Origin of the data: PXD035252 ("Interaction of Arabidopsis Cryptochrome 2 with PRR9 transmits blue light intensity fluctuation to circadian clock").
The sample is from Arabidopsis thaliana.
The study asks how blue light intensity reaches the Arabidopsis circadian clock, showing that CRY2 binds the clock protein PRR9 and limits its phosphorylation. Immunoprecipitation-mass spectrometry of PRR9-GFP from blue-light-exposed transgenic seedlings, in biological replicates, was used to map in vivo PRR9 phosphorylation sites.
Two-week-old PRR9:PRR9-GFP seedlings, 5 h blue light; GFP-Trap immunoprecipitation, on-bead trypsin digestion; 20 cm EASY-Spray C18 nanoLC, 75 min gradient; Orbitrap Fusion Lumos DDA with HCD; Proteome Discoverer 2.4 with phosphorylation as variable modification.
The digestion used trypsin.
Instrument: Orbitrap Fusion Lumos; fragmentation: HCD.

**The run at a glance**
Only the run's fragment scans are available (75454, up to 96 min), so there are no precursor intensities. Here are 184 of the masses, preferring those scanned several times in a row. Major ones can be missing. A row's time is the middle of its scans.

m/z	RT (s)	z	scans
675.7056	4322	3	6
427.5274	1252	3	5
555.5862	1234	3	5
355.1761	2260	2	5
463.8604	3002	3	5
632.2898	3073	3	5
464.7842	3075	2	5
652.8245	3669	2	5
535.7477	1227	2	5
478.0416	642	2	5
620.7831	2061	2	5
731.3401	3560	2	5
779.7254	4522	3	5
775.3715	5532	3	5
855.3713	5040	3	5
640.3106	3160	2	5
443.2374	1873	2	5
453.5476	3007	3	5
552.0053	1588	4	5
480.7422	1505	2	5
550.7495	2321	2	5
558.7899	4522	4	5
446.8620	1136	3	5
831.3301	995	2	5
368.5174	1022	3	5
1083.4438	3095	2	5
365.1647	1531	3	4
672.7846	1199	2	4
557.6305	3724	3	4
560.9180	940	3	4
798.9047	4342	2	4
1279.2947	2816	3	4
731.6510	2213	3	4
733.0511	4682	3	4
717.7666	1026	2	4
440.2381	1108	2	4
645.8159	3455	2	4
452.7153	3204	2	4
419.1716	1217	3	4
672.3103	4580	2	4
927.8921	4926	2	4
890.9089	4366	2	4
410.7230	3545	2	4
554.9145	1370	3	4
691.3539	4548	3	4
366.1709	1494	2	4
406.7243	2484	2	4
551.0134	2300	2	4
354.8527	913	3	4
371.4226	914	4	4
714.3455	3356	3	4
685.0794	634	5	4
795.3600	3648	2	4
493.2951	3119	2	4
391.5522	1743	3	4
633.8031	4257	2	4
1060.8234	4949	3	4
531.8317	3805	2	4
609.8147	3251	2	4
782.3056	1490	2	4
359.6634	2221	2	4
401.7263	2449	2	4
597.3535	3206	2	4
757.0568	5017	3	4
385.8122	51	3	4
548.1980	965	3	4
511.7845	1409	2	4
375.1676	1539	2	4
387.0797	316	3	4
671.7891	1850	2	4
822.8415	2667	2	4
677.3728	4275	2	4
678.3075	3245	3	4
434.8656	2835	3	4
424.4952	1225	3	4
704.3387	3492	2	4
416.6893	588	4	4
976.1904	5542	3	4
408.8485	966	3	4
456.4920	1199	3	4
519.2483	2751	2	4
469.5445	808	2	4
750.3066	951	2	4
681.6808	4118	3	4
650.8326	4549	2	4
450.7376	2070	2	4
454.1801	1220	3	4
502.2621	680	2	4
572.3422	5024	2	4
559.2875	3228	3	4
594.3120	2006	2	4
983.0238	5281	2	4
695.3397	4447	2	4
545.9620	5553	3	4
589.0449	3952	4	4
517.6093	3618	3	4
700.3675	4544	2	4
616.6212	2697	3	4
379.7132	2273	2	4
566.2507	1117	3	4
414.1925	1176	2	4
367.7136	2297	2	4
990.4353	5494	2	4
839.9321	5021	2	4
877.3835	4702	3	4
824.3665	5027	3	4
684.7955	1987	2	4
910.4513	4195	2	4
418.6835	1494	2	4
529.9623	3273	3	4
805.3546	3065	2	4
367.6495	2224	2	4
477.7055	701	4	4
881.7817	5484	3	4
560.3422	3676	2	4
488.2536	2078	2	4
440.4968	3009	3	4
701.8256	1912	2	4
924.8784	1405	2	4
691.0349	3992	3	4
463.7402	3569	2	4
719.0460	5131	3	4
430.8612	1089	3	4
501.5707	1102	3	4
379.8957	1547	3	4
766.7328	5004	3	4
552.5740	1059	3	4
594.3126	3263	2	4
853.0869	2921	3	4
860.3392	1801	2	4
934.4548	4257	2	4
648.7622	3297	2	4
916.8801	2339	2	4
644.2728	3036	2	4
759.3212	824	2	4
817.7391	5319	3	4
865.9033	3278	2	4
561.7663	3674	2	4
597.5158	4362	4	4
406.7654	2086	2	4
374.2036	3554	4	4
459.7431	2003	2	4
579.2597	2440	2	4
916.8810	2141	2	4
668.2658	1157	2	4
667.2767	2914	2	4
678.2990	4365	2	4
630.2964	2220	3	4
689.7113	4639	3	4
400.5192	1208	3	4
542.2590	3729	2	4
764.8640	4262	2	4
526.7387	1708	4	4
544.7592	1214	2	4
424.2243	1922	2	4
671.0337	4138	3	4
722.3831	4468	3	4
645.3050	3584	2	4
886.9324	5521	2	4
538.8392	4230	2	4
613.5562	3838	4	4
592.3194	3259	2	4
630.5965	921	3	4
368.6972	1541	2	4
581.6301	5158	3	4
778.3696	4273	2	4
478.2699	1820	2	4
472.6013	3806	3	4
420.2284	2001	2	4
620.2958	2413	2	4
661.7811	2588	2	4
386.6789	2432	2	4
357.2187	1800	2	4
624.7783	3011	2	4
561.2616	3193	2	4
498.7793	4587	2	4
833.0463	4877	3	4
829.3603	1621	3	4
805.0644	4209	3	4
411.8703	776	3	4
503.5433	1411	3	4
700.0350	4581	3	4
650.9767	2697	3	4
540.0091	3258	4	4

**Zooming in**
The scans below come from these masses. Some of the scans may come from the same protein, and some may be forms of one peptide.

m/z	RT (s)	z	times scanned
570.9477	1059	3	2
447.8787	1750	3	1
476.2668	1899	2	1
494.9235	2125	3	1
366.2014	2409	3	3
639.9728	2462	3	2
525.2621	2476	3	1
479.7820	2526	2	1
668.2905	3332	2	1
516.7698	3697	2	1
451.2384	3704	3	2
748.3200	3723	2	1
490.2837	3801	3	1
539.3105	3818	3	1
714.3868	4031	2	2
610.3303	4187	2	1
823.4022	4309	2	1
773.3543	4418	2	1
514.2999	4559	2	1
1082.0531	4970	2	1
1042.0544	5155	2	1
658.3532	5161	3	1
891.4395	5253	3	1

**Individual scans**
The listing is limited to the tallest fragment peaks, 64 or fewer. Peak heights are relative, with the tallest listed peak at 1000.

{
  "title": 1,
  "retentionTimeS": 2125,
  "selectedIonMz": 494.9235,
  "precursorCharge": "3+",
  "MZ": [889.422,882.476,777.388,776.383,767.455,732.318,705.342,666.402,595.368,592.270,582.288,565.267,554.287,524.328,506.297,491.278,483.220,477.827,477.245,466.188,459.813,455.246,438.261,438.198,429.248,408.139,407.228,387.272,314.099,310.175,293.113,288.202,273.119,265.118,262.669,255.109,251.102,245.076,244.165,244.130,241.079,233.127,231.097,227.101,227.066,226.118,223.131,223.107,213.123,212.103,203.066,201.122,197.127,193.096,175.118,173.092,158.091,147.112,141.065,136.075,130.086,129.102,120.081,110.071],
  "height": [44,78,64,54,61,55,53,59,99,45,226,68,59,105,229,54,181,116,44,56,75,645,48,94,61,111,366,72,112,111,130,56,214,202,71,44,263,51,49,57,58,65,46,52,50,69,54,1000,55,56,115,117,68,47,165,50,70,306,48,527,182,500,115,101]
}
Proposed peptides: {"DKEEVDTAAHVIR": "90%"}
Assignments:
- 110.07: immonium H
- 158.09: y1-NH3
- 175.12: y1
- 226.12: b2-H2O
- 227.10: b2-NH3
- 244.13: b2
- 262.67: y4²⁺
- 288.20: y2
- 387.27: y3
- 491.28: y9²⁺
- 524.33: y4
- 595.37: y5
- 666.40: y6
- 767.46: y7
- 882.48: y8

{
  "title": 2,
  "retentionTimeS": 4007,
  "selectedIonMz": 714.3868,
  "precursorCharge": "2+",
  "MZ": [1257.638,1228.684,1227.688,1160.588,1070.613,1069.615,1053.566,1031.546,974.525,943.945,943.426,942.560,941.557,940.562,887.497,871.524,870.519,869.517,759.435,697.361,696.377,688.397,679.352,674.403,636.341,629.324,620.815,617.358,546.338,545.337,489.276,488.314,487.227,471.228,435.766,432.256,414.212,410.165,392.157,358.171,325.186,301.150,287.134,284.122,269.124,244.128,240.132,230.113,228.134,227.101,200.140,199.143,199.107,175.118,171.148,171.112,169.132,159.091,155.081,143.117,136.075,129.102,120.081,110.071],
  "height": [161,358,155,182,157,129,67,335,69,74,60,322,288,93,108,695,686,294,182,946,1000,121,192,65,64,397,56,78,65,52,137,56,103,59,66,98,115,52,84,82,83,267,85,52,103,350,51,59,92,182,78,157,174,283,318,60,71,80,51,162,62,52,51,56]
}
Proposed peptides: {"QALHVFDEITVR": "45%", "something unlisted": "55%"}
Assignments:
- 110.07: immonium H
- 120.08: immonium F
- 175.12: y1
- 488.31: y4
- 617.36: y5
- 679.35: b6-NH3
- 696.38: b6
Further peaks fit a co-eluting peptide: AVPEGSQAAESLLR/2 at m/z 714.38, with b2 171.11, y6 688.40, y7 759.44, y9 974.53, y10 1031.55, y11 1160.59, y12 1257.64

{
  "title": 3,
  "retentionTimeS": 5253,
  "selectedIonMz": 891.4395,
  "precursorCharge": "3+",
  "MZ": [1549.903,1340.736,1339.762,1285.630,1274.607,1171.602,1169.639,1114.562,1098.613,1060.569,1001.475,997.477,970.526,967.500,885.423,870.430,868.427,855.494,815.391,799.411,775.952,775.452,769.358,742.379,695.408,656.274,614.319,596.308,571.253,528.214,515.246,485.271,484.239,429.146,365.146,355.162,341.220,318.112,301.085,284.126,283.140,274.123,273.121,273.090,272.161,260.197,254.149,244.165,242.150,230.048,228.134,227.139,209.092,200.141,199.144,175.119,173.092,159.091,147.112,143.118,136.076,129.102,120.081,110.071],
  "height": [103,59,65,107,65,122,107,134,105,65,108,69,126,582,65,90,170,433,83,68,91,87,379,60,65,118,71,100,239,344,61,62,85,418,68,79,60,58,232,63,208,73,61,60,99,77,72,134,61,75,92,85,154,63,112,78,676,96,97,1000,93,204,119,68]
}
Proposed peptides: {"KGADSLENWLC(+57.02)INGFPATTIHGDR": "90%"}
Assignments:
- 110.07: immonium H
- 120.08: b3-H2O²⁺
- 159.09: immonium W
- 175.12: y1
- 273.12: y2-NH3
- 355.16: b4-NH3
- 799.41: y7
- 815.39: b8
- 870.43: y8
- 885.42: parent-H2O³⁺
- 967.50: y9
- 1001.48: b9
- 1114.56: b10
- 1171.60: y11
- 1274.61: b11
- 1285.63: y12

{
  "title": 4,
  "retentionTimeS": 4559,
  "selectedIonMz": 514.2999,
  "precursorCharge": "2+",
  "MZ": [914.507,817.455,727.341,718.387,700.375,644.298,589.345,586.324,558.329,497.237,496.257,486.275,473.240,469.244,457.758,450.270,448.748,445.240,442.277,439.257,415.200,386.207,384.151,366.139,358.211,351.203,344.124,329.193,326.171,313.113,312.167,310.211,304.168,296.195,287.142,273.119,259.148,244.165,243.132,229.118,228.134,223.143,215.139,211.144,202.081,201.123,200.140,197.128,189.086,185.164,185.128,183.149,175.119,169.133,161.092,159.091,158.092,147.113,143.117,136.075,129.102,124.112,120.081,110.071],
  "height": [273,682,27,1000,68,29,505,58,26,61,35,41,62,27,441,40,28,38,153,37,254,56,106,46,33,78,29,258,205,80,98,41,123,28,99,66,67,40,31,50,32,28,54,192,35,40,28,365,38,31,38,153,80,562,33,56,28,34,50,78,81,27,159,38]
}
Proposed peptides: {"IPVEFLPGR": "99%"}
Assignments:
- 120.08: immonium F
- 158.09: y1-NH3
- 169.13: internal PV-CO
- 175.12: y1
- 183.15: a2
- 197.13: internal PV
- 201.12: internal VE-CO
- 211.14: b2
- 229.12: internal VE
- 310.21: b3
- 312.17: y3-NH3
- 326.17: internal PVE
- 329.19: y3
- 358.21: internal FLP
- 439.26: b4
- 442.28: y4
- 448.75: y8-H2O²⁺
- 457.76: y8²⁺
- 473.24: internal PVEF
- 558.33: a5
- 586.32: b5
- 589.35: y5
- 700.38: y6-H2O
- 718.39: y6
- 817.46: y7
- 914.51: y8

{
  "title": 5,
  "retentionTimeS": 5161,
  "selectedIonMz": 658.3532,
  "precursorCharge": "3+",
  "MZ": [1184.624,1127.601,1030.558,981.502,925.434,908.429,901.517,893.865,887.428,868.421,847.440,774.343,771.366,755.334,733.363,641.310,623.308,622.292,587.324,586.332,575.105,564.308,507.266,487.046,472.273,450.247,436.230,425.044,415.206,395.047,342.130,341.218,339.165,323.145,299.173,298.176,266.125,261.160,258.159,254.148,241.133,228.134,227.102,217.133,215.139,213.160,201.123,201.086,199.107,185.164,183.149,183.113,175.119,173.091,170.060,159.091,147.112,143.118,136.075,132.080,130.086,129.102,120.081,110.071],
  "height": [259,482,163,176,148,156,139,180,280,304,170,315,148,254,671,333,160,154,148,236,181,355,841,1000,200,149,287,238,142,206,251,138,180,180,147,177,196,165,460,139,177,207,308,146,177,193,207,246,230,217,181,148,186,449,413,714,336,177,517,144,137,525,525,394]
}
Proposed peptides: {"(+57.02)-AHGLAPEIPEDLYHLIK": "60%", "AH(+57.02)GLAPEIPEDLYHLIK": "10%", "something unlisted": "30%"}
The site of the modification is ambiguous.
Assignments under the best match:
- 110.07: immonium H
- 129.10: y1-H2O
- 130.09: y1-NH3
- 136.08: immonium Y
- 147.11: y1
- 266.13: b2
- 323.15: b3
- 342.13: internal PED
- 436.23: b4
- 507.27: b5
- 564.31: y9²⁺
- 733.36: b7
- 755.33: internal PEDLYH
- 901.52: y7
- 1030.56: y8
- 1127.60: y9

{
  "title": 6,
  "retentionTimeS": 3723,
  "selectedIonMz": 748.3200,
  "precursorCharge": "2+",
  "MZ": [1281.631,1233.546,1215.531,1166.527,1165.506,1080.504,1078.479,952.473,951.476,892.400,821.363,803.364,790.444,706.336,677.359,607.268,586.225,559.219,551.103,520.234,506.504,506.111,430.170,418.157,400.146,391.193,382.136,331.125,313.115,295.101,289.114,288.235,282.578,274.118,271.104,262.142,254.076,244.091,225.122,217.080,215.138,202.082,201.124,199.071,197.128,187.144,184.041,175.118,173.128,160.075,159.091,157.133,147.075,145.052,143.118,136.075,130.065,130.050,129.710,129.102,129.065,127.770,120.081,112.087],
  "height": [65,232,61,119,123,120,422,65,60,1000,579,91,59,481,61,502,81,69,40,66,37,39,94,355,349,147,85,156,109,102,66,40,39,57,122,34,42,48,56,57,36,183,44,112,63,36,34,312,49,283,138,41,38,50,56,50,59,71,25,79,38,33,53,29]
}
Proposed peptides: {"(+42.01)-SSNSWADVSESER": "99%"}
Assignments:
- 112.09: immonium R-NH3
- 130.05: b1
- 159.09: immonium W
- 175.12: y1
- 199.07: b2-H2O
- 202.08: internal SN
- 217.08: b2
- 271.10: internal SNS-H2O
- 274.12: internal SW
- 289.11: internal SNS
- 313.12: b3-H2O
- 331.13: b3
- 391.19: y3
- 400.15: b4-H2O
- 418.16: b4
- 520.23: y4
- 586.23: b5-H2O
- 607.27: y5
- 706.34: y6
- 821.36: y7
- 892.40: y8
- 1078.48: y9
- 1165.51: y10

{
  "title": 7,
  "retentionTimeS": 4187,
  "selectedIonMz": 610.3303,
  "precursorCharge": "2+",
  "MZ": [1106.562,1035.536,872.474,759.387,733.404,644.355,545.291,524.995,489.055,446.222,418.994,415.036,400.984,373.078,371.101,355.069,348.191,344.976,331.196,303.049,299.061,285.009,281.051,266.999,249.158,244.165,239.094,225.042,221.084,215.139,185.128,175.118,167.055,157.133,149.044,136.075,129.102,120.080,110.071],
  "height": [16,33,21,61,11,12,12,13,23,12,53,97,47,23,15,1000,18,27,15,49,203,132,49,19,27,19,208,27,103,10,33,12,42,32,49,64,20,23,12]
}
Proposed peptides: {"IAYIDVVDSPK": "90%"}
Assignments:
- 129.10: y1-H2O
- 136.08: immonium Y
- 157.13: a2
- 185.13: b2
- 244.17: y2
- 331.20: y3
- 348.19: b3
- 446.22: y4
- 545.29: y5
- 644.36: y6
- 759.39: y7
- 872.47: y8
- 1035.54: y9
- 1106.56: y10

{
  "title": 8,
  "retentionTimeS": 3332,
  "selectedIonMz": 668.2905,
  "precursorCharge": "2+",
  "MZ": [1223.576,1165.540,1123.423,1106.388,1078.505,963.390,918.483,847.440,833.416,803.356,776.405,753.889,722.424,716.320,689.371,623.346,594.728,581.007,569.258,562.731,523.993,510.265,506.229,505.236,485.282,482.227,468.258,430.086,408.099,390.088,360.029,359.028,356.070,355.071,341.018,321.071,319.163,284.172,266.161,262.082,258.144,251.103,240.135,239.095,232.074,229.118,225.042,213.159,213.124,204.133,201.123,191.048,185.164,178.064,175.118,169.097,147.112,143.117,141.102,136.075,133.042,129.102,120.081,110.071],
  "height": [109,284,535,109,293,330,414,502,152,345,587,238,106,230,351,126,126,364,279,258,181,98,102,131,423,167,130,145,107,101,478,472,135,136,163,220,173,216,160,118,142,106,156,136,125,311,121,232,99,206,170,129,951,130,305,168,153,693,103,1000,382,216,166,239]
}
Proposed peptides: {"VIC(+57.02)C(+57.02)SFSYDGK": "99%"}
Assignments:
- 120.08: immonium F
- 129.10: y1-H2O
- 133.04: immonium C(cam)
- 136.08: immonium Y
- 147.11: y1
- 185.16: a2
- 204.13: y2
- 213.16: b2
- 319.16: y3
- 390.09: internal C(+57.02)C(+57.02)S-H2O
- 408.10: internal C(+57.02)C(+57.02)S
- 482.23: y4
- 569.26: y5
- 716.32: y6
- 803.36: y7
- 963.39: y8
- 1106.39: y9-NH3
- 1123.42: y9

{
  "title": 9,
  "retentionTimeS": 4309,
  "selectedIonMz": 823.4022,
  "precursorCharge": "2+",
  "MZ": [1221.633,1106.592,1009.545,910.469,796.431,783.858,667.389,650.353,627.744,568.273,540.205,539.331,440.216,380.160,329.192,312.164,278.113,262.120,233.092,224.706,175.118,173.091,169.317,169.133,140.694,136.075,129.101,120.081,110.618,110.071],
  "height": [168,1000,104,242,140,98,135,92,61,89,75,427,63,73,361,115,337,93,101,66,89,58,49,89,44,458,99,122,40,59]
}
Proposed peptides: {"YNFDPVNEQPLPGR": "99%"}
Assignments:
- 120.08: immonium F
- 136.08: immonium Y
- 175.12: y1
- 262.12: internal NF
- 278.11: b2
- 312.16: y3-NH3
- 329.19: y3
- 440.22: internal PVNE
- 539.33: y5
- 540.21: b4
- 568.27: internal PVNEQ
- 650.35: y6-NH3
- 667.39: y6
- 796.43: y7
- 910.47: y8
- 1009.55: y9
- 1106.59: y10
- 1221.63: y11

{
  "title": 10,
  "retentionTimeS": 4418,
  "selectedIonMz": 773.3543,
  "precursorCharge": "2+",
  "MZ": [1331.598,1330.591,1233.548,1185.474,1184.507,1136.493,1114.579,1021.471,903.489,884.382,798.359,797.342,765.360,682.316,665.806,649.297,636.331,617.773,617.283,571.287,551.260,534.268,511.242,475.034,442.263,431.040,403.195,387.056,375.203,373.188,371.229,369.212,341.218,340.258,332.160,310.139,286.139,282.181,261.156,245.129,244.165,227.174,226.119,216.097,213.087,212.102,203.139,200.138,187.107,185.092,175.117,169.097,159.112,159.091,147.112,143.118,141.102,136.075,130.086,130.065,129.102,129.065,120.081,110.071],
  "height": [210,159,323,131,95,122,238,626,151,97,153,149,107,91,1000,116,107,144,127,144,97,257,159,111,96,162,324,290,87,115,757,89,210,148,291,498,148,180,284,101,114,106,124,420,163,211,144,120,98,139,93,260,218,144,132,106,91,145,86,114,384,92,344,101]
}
Proposed peptides: {"TNPPDPFQDSWNK": "99%"}
Assignments:
- 120.08: immonium F
- 129.10: y1-H2O
- 130.09: y1-NH3
- 147.11: y1
- 159.09: immonium W
- 216.10: b2
- 261.16: y2
- 310.14: internal PPD
- 373.19: internal PFQ
- 511.24: y8²⁺
- 534.27: y4
- 617.28: y10²⁺
- 649.30: y5
- 665.81: y11²⁺
- 682.32: internal PPDPFQ
- 1021.47: y8
- 1136.49: y9
- 1233.55: y10
- 1330.59: y11
- 1331.60: y11 13C

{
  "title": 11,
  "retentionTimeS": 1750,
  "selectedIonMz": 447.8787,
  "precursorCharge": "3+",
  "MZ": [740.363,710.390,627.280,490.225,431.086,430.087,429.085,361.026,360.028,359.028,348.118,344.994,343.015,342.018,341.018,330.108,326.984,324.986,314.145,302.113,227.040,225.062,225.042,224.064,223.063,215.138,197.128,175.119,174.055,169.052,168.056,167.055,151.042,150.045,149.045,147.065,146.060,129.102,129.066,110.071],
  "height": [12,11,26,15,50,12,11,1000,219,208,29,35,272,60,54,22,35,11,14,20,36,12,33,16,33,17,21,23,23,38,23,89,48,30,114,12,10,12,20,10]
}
Proposed peptides: {"ELAC(+57.02)QIHDEAR": "90%"}
Assignments:
- 110.07: immonium H
- 175.12: y1
- 215.14: a2
- 314.15: y5²⁺
- 490.23: y4
- 627.28: y5
- 740.36: y6

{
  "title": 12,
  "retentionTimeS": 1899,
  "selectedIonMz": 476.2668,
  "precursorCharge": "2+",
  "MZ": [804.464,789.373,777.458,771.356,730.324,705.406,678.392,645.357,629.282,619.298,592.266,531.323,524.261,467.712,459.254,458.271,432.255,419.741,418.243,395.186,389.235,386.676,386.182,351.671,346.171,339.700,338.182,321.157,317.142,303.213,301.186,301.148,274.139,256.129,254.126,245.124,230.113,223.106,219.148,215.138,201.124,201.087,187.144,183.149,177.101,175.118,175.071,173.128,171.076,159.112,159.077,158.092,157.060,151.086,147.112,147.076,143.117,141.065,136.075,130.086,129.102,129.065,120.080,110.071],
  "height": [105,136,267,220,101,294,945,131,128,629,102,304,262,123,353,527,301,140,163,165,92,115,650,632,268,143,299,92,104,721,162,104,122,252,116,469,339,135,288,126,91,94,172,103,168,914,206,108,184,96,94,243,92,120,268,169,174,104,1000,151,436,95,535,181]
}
Proposed peptides: {"SSVFLDKR": "99%"}
Assignments:
- 120.08: immonium F
- 147.08: a2
- 157.06: b2-H2O
- 158.09: y1-NH3
- 175.07: b2
- 175.12: y1
- 256.13: b3-H2O
- 274.14: b3
- 303.21: y2
- 339.70: y5²⁺
- 389.24: y6²⁺
- 418.24: y3
- 531.32: y4
- 678.39: y5
- 777.46: y6

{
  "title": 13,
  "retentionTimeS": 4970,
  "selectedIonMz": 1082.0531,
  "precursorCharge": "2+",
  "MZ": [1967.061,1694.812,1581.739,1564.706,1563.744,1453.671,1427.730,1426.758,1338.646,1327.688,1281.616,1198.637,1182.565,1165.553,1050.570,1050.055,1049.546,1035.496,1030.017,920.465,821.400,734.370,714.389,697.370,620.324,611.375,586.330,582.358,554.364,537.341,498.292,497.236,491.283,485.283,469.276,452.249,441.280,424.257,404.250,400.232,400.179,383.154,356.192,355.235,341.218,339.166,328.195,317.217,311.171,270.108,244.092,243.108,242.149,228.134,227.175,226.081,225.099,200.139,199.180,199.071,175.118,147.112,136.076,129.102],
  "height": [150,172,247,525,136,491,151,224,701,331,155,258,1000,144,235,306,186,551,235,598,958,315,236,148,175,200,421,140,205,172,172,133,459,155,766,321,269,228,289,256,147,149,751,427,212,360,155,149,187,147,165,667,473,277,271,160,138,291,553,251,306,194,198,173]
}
Proposed peptides: {"ILQNIQDGVFDVSNESSGIK": "99%"}
Assignments:
- 129.10: y1-H2O
- 147.11: y1
- 199.18: a2
- 200.14: internal NI-CO
- 227.18: b2
- 228.13: internal NI
- 242.15: internal LQ
- 243.11: internal QN
- 244.09: internal QD
- 317.22: y3
- 355.24: b3
- 356.19: internal LQN
- 400.18: internal QDGV
- 404.25: y4
- 441.28: a4
- 452.25: b4-NH3
- 469.28: b4
- 491.28: y5
- 554.36: a5
- 582.36: b5
- 620.32: y6
- 734.37: y7
- 821.40: y8
- 920.47: y9
- 1035.50: y10
- 1182.57: y11
- 1281.62: y12
- 1338.65: y13
- 1453.67: y14
- 1563.74: y15-H2O
- 1564.71: y15-NH3
- 1581.74: y15
- 1694.81: y16

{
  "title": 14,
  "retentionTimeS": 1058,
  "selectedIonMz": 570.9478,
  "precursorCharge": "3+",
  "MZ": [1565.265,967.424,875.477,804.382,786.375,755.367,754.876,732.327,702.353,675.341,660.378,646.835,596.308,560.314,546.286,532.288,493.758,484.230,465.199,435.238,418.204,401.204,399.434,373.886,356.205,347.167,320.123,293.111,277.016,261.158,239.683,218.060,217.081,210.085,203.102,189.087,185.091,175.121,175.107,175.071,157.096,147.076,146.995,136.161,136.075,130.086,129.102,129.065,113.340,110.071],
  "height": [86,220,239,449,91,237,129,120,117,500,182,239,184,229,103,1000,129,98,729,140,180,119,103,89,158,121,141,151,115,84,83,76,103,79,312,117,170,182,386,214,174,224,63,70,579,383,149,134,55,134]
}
Proposed peptides: {"TTSETTSQSQKPPYR": "99%"}
Assignments:
- 136.08: immonium Y
- 175.11: a2
- 175.12: y1
- 185.09: b2-H2O
- 189.09: internal TS
- 203.10: b2
- 217.08: internal SE
- 418.20: y3-NH3
- 435.24: y3
- 493.76: y8-NH3²⁺
- 532.29: y4
- 596.31: y10²⁺
- 646.84: y11²⁺
- 660.38: y5
- 702.35: y12-H2O²⁺
- 754.88: y13²⁺
- 875.48: y7

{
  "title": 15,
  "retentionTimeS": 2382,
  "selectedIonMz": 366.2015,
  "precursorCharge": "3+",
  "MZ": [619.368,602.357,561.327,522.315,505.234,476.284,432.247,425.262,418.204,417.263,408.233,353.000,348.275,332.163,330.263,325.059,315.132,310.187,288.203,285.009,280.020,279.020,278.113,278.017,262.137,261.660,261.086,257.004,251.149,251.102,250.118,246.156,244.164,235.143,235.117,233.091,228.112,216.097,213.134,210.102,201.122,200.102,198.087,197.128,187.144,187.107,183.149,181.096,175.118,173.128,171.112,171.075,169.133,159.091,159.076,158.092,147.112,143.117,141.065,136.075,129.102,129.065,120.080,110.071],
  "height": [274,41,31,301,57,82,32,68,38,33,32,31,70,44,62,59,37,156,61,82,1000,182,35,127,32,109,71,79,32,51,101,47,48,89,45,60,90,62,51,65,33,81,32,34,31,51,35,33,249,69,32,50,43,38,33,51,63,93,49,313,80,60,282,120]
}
Proposed peptides: {"TNYVPPHLR": "99%"}
Assignments:
- 110.07: immonium H
- 136.08: immonium Y
- 158.09: y1-NH3
- 175.12: y1
- 198.09: b2-H2O
- 213.13: y3²⁺
- 216.10: b2
- 261.66: y4²⁺
- 288.20: y2
- 310.19: y5²⁺
- 408.23: y3-NH3
- 425.26: y3
- 522.32: y4
- 619.37: y5

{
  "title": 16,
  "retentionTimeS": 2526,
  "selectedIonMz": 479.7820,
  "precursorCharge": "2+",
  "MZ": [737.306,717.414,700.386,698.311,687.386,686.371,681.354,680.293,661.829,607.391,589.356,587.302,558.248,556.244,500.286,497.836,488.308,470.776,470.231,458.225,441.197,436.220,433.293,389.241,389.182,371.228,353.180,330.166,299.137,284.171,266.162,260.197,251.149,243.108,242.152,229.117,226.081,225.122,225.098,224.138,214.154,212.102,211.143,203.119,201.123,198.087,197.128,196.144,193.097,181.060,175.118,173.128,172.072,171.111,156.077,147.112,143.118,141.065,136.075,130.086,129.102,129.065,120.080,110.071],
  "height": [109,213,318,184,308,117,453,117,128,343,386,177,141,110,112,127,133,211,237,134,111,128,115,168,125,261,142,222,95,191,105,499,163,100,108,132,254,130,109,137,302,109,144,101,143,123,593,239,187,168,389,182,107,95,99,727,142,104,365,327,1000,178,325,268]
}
Proposed peptides: {"QLQTVEIK": "99%"}
Assignments:
- 129.10: y1-H2O
- 130.09: y1-NH3
- 147.11: y1
- 214.15: a2
- 224.14: b2-H2O
- 225.12: b2-NH3
- 242.15: b2
- 260.20: y2
- 330.17: internal TVE
- 353.18: b3-NH3
- 371.23: y3-H2O
- 389.24: y3
- 458.23: internal QTVE
- 470.78: parent-H2O²⁺
- 488.31: y4
- 589.36: y5
- 681.35: b6-H2O
- 700.39: y6-NH3
- 717.41: y6

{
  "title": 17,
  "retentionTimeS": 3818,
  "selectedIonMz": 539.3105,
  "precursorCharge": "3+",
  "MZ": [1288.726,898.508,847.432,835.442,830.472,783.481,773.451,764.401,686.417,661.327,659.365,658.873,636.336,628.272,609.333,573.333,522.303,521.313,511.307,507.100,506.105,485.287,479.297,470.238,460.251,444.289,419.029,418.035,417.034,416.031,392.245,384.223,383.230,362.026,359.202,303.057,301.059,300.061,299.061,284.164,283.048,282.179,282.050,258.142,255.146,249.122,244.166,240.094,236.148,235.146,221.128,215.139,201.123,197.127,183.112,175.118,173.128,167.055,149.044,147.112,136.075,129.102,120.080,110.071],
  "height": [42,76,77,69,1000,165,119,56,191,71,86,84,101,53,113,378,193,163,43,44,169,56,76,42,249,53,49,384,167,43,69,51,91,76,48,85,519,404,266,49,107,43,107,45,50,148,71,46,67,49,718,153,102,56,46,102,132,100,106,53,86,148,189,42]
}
Proposed peptides: {"VTVVGYVDPNKVVAR": "90%"}
Assignments:
- 136.08: immonium Y
- 173.13: a2
- 175.12: y1
- 183.11: b2-H2O
- 201.12: b2
- 282.18: b3-H2O
- 392.25: y7²⁺
- 444.29: y4
- 609.33: y11²⁺
- 658.87: y12²⁺
- 783.48: y7
- 898.51: y8
Further peaks fit a co-eluting peptide: TFGSIITSPR/2 at m/z 539.80, with b2 249.12, y3 359.20, y4 460.25, y5 573.33, y6 686.42, y7 773.45, y8 830.47

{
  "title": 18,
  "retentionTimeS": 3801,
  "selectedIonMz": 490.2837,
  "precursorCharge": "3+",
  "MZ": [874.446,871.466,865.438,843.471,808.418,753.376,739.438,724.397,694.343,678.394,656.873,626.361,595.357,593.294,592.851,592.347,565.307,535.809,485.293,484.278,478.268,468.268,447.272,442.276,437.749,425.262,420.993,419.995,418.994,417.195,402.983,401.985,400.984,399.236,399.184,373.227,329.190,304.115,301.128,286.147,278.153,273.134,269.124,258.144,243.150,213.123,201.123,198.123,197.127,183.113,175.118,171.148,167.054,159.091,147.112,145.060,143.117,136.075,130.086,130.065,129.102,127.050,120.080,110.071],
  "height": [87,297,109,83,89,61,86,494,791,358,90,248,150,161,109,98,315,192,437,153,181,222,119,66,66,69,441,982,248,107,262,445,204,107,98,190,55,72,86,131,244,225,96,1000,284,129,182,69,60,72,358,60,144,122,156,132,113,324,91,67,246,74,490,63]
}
Proposed peptides: {"ERIPVEFLPGRR": "99%"}
Assignments:
- 120.08: immonium F
- 175.12: y1
- 243.15: y4²⁺
- 269.12: b2-NH3
- 286.15: b2
- 373.23: y6²⁺
- 399.24: b3
- 437.75: y7²⁺
- 447.27: y11³⁺
- 468.27: y4-NH3
- 484.28: parent-H2O³⁺
- 485.29: y4
- 535.81: y9²⁺
- 592.35: y10²⁺
- 592.85: y10²⁺ 13C
- 595.36: b5
- 724.40: b6
- 843.47: a7
- 871.47: b7

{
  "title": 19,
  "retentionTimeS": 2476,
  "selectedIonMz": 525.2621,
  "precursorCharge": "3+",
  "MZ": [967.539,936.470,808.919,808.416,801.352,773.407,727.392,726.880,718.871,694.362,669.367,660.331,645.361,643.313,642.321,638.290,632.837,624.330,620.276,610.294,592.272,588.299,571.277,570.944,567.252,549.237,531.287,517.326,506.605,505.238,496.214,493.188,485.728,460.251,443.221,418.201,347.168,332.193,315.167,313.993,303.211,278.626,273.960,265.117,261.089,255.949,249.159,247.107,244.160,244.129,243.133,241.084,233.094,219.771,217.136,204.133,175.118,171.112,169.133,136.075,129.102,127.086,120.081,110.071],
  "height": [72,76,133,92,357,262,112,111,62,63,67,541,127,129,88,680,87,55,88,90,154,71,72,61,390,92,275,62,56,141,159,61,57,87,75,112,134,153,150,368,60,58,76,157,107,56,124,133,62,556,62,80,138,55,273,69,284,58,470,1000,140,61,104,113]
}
Proposed peptides: {"HSEAAAAYIEAQQGK": "90%"}
Assignments:
- 110.07: immonium H
- 129.10: y1-H2O
- 136.08: immonium Y
- 204.13: y2
- 243.13: internal IE
- 315.17: y3-NH3
- 332.19: y3
- 443.22: y4-NH3
- 460.25: y4
- 496.21: b5
- 531.29: y5
- 549.24: b6-H2O
- 567.25: b6
- 610.29: a7
- 620.28: b7-H2O
- 638.29: b7
- 642.32: y6-H2O
- 660.33: y6
- 773.41: y7
- 801.35: b8
- 936.47: y8

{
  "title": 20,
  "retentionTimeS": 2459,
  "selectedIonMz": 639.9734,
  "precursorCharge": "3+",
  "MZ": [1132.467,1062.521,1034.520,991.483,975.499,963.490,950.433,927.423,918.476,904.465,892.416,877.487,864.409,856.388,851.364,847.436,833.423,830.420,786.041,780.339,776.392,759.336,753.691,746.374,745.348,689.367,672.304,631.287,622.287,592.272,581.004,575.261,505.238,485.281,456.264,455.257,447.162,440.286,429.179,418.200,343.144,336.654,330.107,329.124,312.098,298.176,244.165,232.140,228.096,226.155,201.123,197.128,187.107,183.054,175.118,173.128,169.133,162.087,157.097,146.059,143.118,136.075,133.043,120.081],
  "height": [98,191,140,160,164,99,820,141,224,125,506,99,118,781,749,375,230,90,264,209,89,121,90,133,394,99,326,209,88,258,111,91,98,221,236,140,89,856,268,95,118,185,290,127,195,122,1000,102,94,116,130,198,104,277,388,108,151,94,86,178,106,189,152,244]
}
Proposed peptides: {"SRTPSSEFVAPSPGNNDR": "90%"}
Assignments:
- 120.08: immonium F
- 175.12: y1
- 336.65: y6²⁺
- 505.24: y10-NH3²⁺
- 672.30: y6
- 745.35: b7
- 759.34: y7
- 856.39: y8
- 892.42: b8
- 927.42: y9
- 963.49: a9
- 991.48: b9
- 1034.52: a10
- 1062.52: b10

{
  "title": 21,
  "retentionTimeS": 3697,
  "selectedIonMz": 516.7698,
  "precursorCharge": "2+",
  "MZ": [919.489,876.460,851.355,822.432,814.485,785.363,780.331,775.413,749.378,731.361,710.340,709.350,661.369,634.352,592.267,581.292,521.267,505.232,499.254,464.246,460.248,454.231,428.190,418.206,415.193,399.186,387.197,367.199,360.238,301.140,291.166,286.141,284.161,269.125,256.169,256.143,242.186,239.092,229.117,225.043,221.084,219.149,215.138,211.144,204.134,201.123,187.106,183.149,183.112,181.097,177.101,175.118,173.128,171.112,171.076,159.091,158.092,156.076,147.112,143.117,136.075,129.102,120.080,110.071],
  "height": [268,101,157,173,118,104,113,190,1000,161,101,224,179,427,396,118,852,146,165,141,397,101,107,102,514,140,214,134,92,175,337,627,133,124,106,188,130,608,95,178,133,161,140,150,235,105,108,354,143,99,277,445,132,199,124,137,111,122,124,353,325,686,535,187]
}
Proposed peptides: {"(+42.01)-AGLDLGTTSR": "99%"}
Assignments:
- 158.09: y1-NH3
- 171.08: b2
- 175.12: y1
- 256.17: a3
- 284.16: b3
- 286.14: internal GLD
- 399.19: b4
- 460.25: y9²⁺
- 464.25: y4
- 521.27: y5
- 634.35: y6
- 731.36: y7-H2O
- 749.38: y7
- 919.49: y9

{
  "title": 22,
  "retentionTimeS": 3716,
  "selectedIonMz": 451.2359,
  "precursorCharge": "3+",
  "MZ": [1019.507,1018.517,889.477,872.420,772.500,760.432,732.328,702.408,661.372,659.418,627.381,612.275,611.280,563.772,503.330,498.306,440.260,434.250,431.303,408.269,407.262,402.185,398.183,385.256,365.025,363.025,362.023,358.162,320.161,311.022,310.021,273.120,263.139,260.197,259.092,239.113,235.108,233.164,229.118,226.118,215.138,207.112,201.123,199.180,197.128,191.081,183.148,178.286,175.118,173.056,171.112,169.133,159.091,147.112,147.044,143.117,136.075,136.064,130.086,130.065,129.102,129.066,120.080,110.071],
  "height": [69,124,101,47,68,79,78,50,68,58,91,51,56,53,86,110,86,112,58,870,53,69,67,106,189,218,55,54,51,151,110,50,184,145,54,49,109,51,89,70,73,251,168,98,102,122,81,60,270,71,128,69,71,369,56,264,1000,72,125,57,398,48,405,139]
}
Proposed peptides: {"YAVEEVYHTLK": "99%"}
Assignments:
- 110.07: immonium H
- 129.10: y1-H2O
- 130.09: y1-NH3
- 136.08: immonium Y
- 147.11: y1
- 207.11: a2
- 235.11: b2
- 260.20: y2
- 358.16: internal VEE
- 498.31: y4
- 661.37: y5
- 760.43: y6
- 889.48: y7
- 1018.52: y8

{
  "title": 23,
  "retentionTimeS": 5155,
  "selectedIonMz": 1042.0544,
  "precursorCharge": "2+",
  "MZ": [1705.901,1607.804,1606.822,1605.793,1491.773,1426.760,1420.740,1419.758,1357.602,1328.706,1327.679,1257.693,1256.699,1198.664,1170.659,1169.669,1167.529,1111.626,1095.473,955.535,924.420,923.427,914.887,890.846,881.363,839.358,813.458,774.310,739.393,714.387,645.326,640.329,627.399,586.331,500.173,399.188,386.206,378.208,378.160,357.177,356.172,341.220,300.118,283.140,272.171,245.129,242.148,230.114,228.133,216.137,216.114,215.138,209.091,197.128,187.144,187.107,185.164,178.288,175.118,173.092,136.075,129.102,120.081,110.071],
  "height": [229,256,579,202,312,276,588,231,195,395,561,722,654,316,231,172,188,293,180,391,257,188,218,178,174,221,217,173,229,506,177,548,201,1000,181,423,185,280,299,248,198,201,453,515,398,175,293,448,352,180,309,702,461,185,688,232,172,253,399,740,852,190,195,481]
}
Proposed peptides: {"TIYVDAYSTIQEAIKNPR at M+1": "90%"}
Assignments:
- 136.08: immonium Y
- 175.12: y1
- 187.14: a2
- 197.13: b2-H2O
- 215.14: b2
- 272.17: y2
- 378.21: b3
- 627.40: y5
- 645.33: b6-H2O
- 955.54: y8
- 1169.67: y10
- 1256.70: y11
- 1257.69: y11 13C
- 1419.76: y12
- 1605.79: y14

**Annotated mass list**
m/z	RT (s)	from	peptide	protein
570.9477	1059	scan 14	TTSETTSQSQKPPYR	At4g12770
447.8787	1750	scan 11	ELAC(+57.02)QIHDEAR	RH52
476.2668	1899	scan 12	SSVFLDKR	hypothetical protein (A0A7G2E4G7)
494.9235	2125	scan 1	DKEEVDTAAHVIR	Low temperature viability protein (A0A5S9XJE9)
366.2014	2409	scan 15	TNYVPPHLR	RH52
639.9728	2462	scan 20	SRTPSSEFVAPSPGNNDR	RH52
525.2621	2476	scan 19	HSEAAAAYIEAQQGK	hypothetical protein (A0A7G2ECV1)
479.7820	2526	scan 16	QLQTVEIK	HIPP26
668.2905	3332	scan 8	VIC(+57.02)C(+57.02)SFSYDGK	hypothetical protein (A0A7G2ECV1)
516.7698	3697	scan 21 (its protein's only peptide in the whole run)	(+42.01)-AGLDLGTTSR	AHL21 (rests on one peptide)
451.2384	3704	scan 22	YAVEEVYHTLK	CALS9
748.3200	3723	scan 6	(+42.01)-SSNSWADVSESER	RH52
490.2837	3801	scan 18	ERIPVEFLPGRR	Low temperature viability protein (A0A5S9XJE9)
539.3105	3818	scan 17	VTVVGYVDPNKVVAR	HIPP26
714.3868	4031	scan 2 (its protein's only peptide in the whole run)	QALHVFDEITVR (only a guess)	PCMP-E49, if the peptide is right (rests on one peptide)
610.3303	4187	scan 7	IAYIDVVDSPK	CALS9
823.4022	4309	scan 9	YNFDPVNEQPLPGR	hypothetical protein (A0A7G2ECV1)
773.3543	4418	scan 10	TNPPDPFQDSWNK	At4g12770
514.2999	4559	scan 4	IPVEFLPGR	Low temperature viability protein (A0A5S9XJE9)
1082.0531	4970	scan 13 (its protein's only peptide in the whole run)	ILQNIQDGVFDVSNESSGIK	RABB1B (rests on one peptide)
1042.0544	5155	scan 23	TIYVDAYSTIQEAIKNPR at M+1	At5g45950
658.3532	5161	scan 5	(+57.02)-AHGLAPEIPEDLYHLIK (uncertain)	RPS13A (or a close relative), if the peptide is right
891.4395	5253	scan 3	KGADSLENWLC(+57.02)INGFPATTIHGDR	RH52

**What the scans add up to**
- Scans 1, 4 and 18: 3 peptides of Low temperature viability protein (C24_LOCUS15236, A0A5S9XJE9). These scans cover residues 324-336 and 418-429 of its 505 residues.
- Scans 3, 6, 11, 15 and 20: 5 peptides of DEAD-box ATP-dependent RNA helicase 52 (RH52, Q9M2F9). These scans cover residues 2-14, 29-55, 235-245 and 416-439 of its 646 residues.
- Scans 7 and 22: 2 peptides of Callose synthase 9 (CALS9, Q9SFU6). These scans cover residues 876-886 and 1217-1227 of its 1890 residues.
- Scans 8, 9 and 19: 3 peptides of hypothetical protein (AT9943_LOCUS8307, A0A7G2ECV1). These scans cover residues 71-85, 485-495 and 918-931 of its 939 residues.
- Scans 10 and 14: 2 peptides of Auxilin-related protein 2 (At4g12770, Q0WQ57). These scans cover residues 206-220 and 683-695 of its 891 residues.
- Scans 16 and 17: 2 peptides of Heavy metal-associated isoprenylated plant protein 26 (HIPP26, Q9SZN7). These scans cover residues 24-31 and 65-79 of its 153 residues.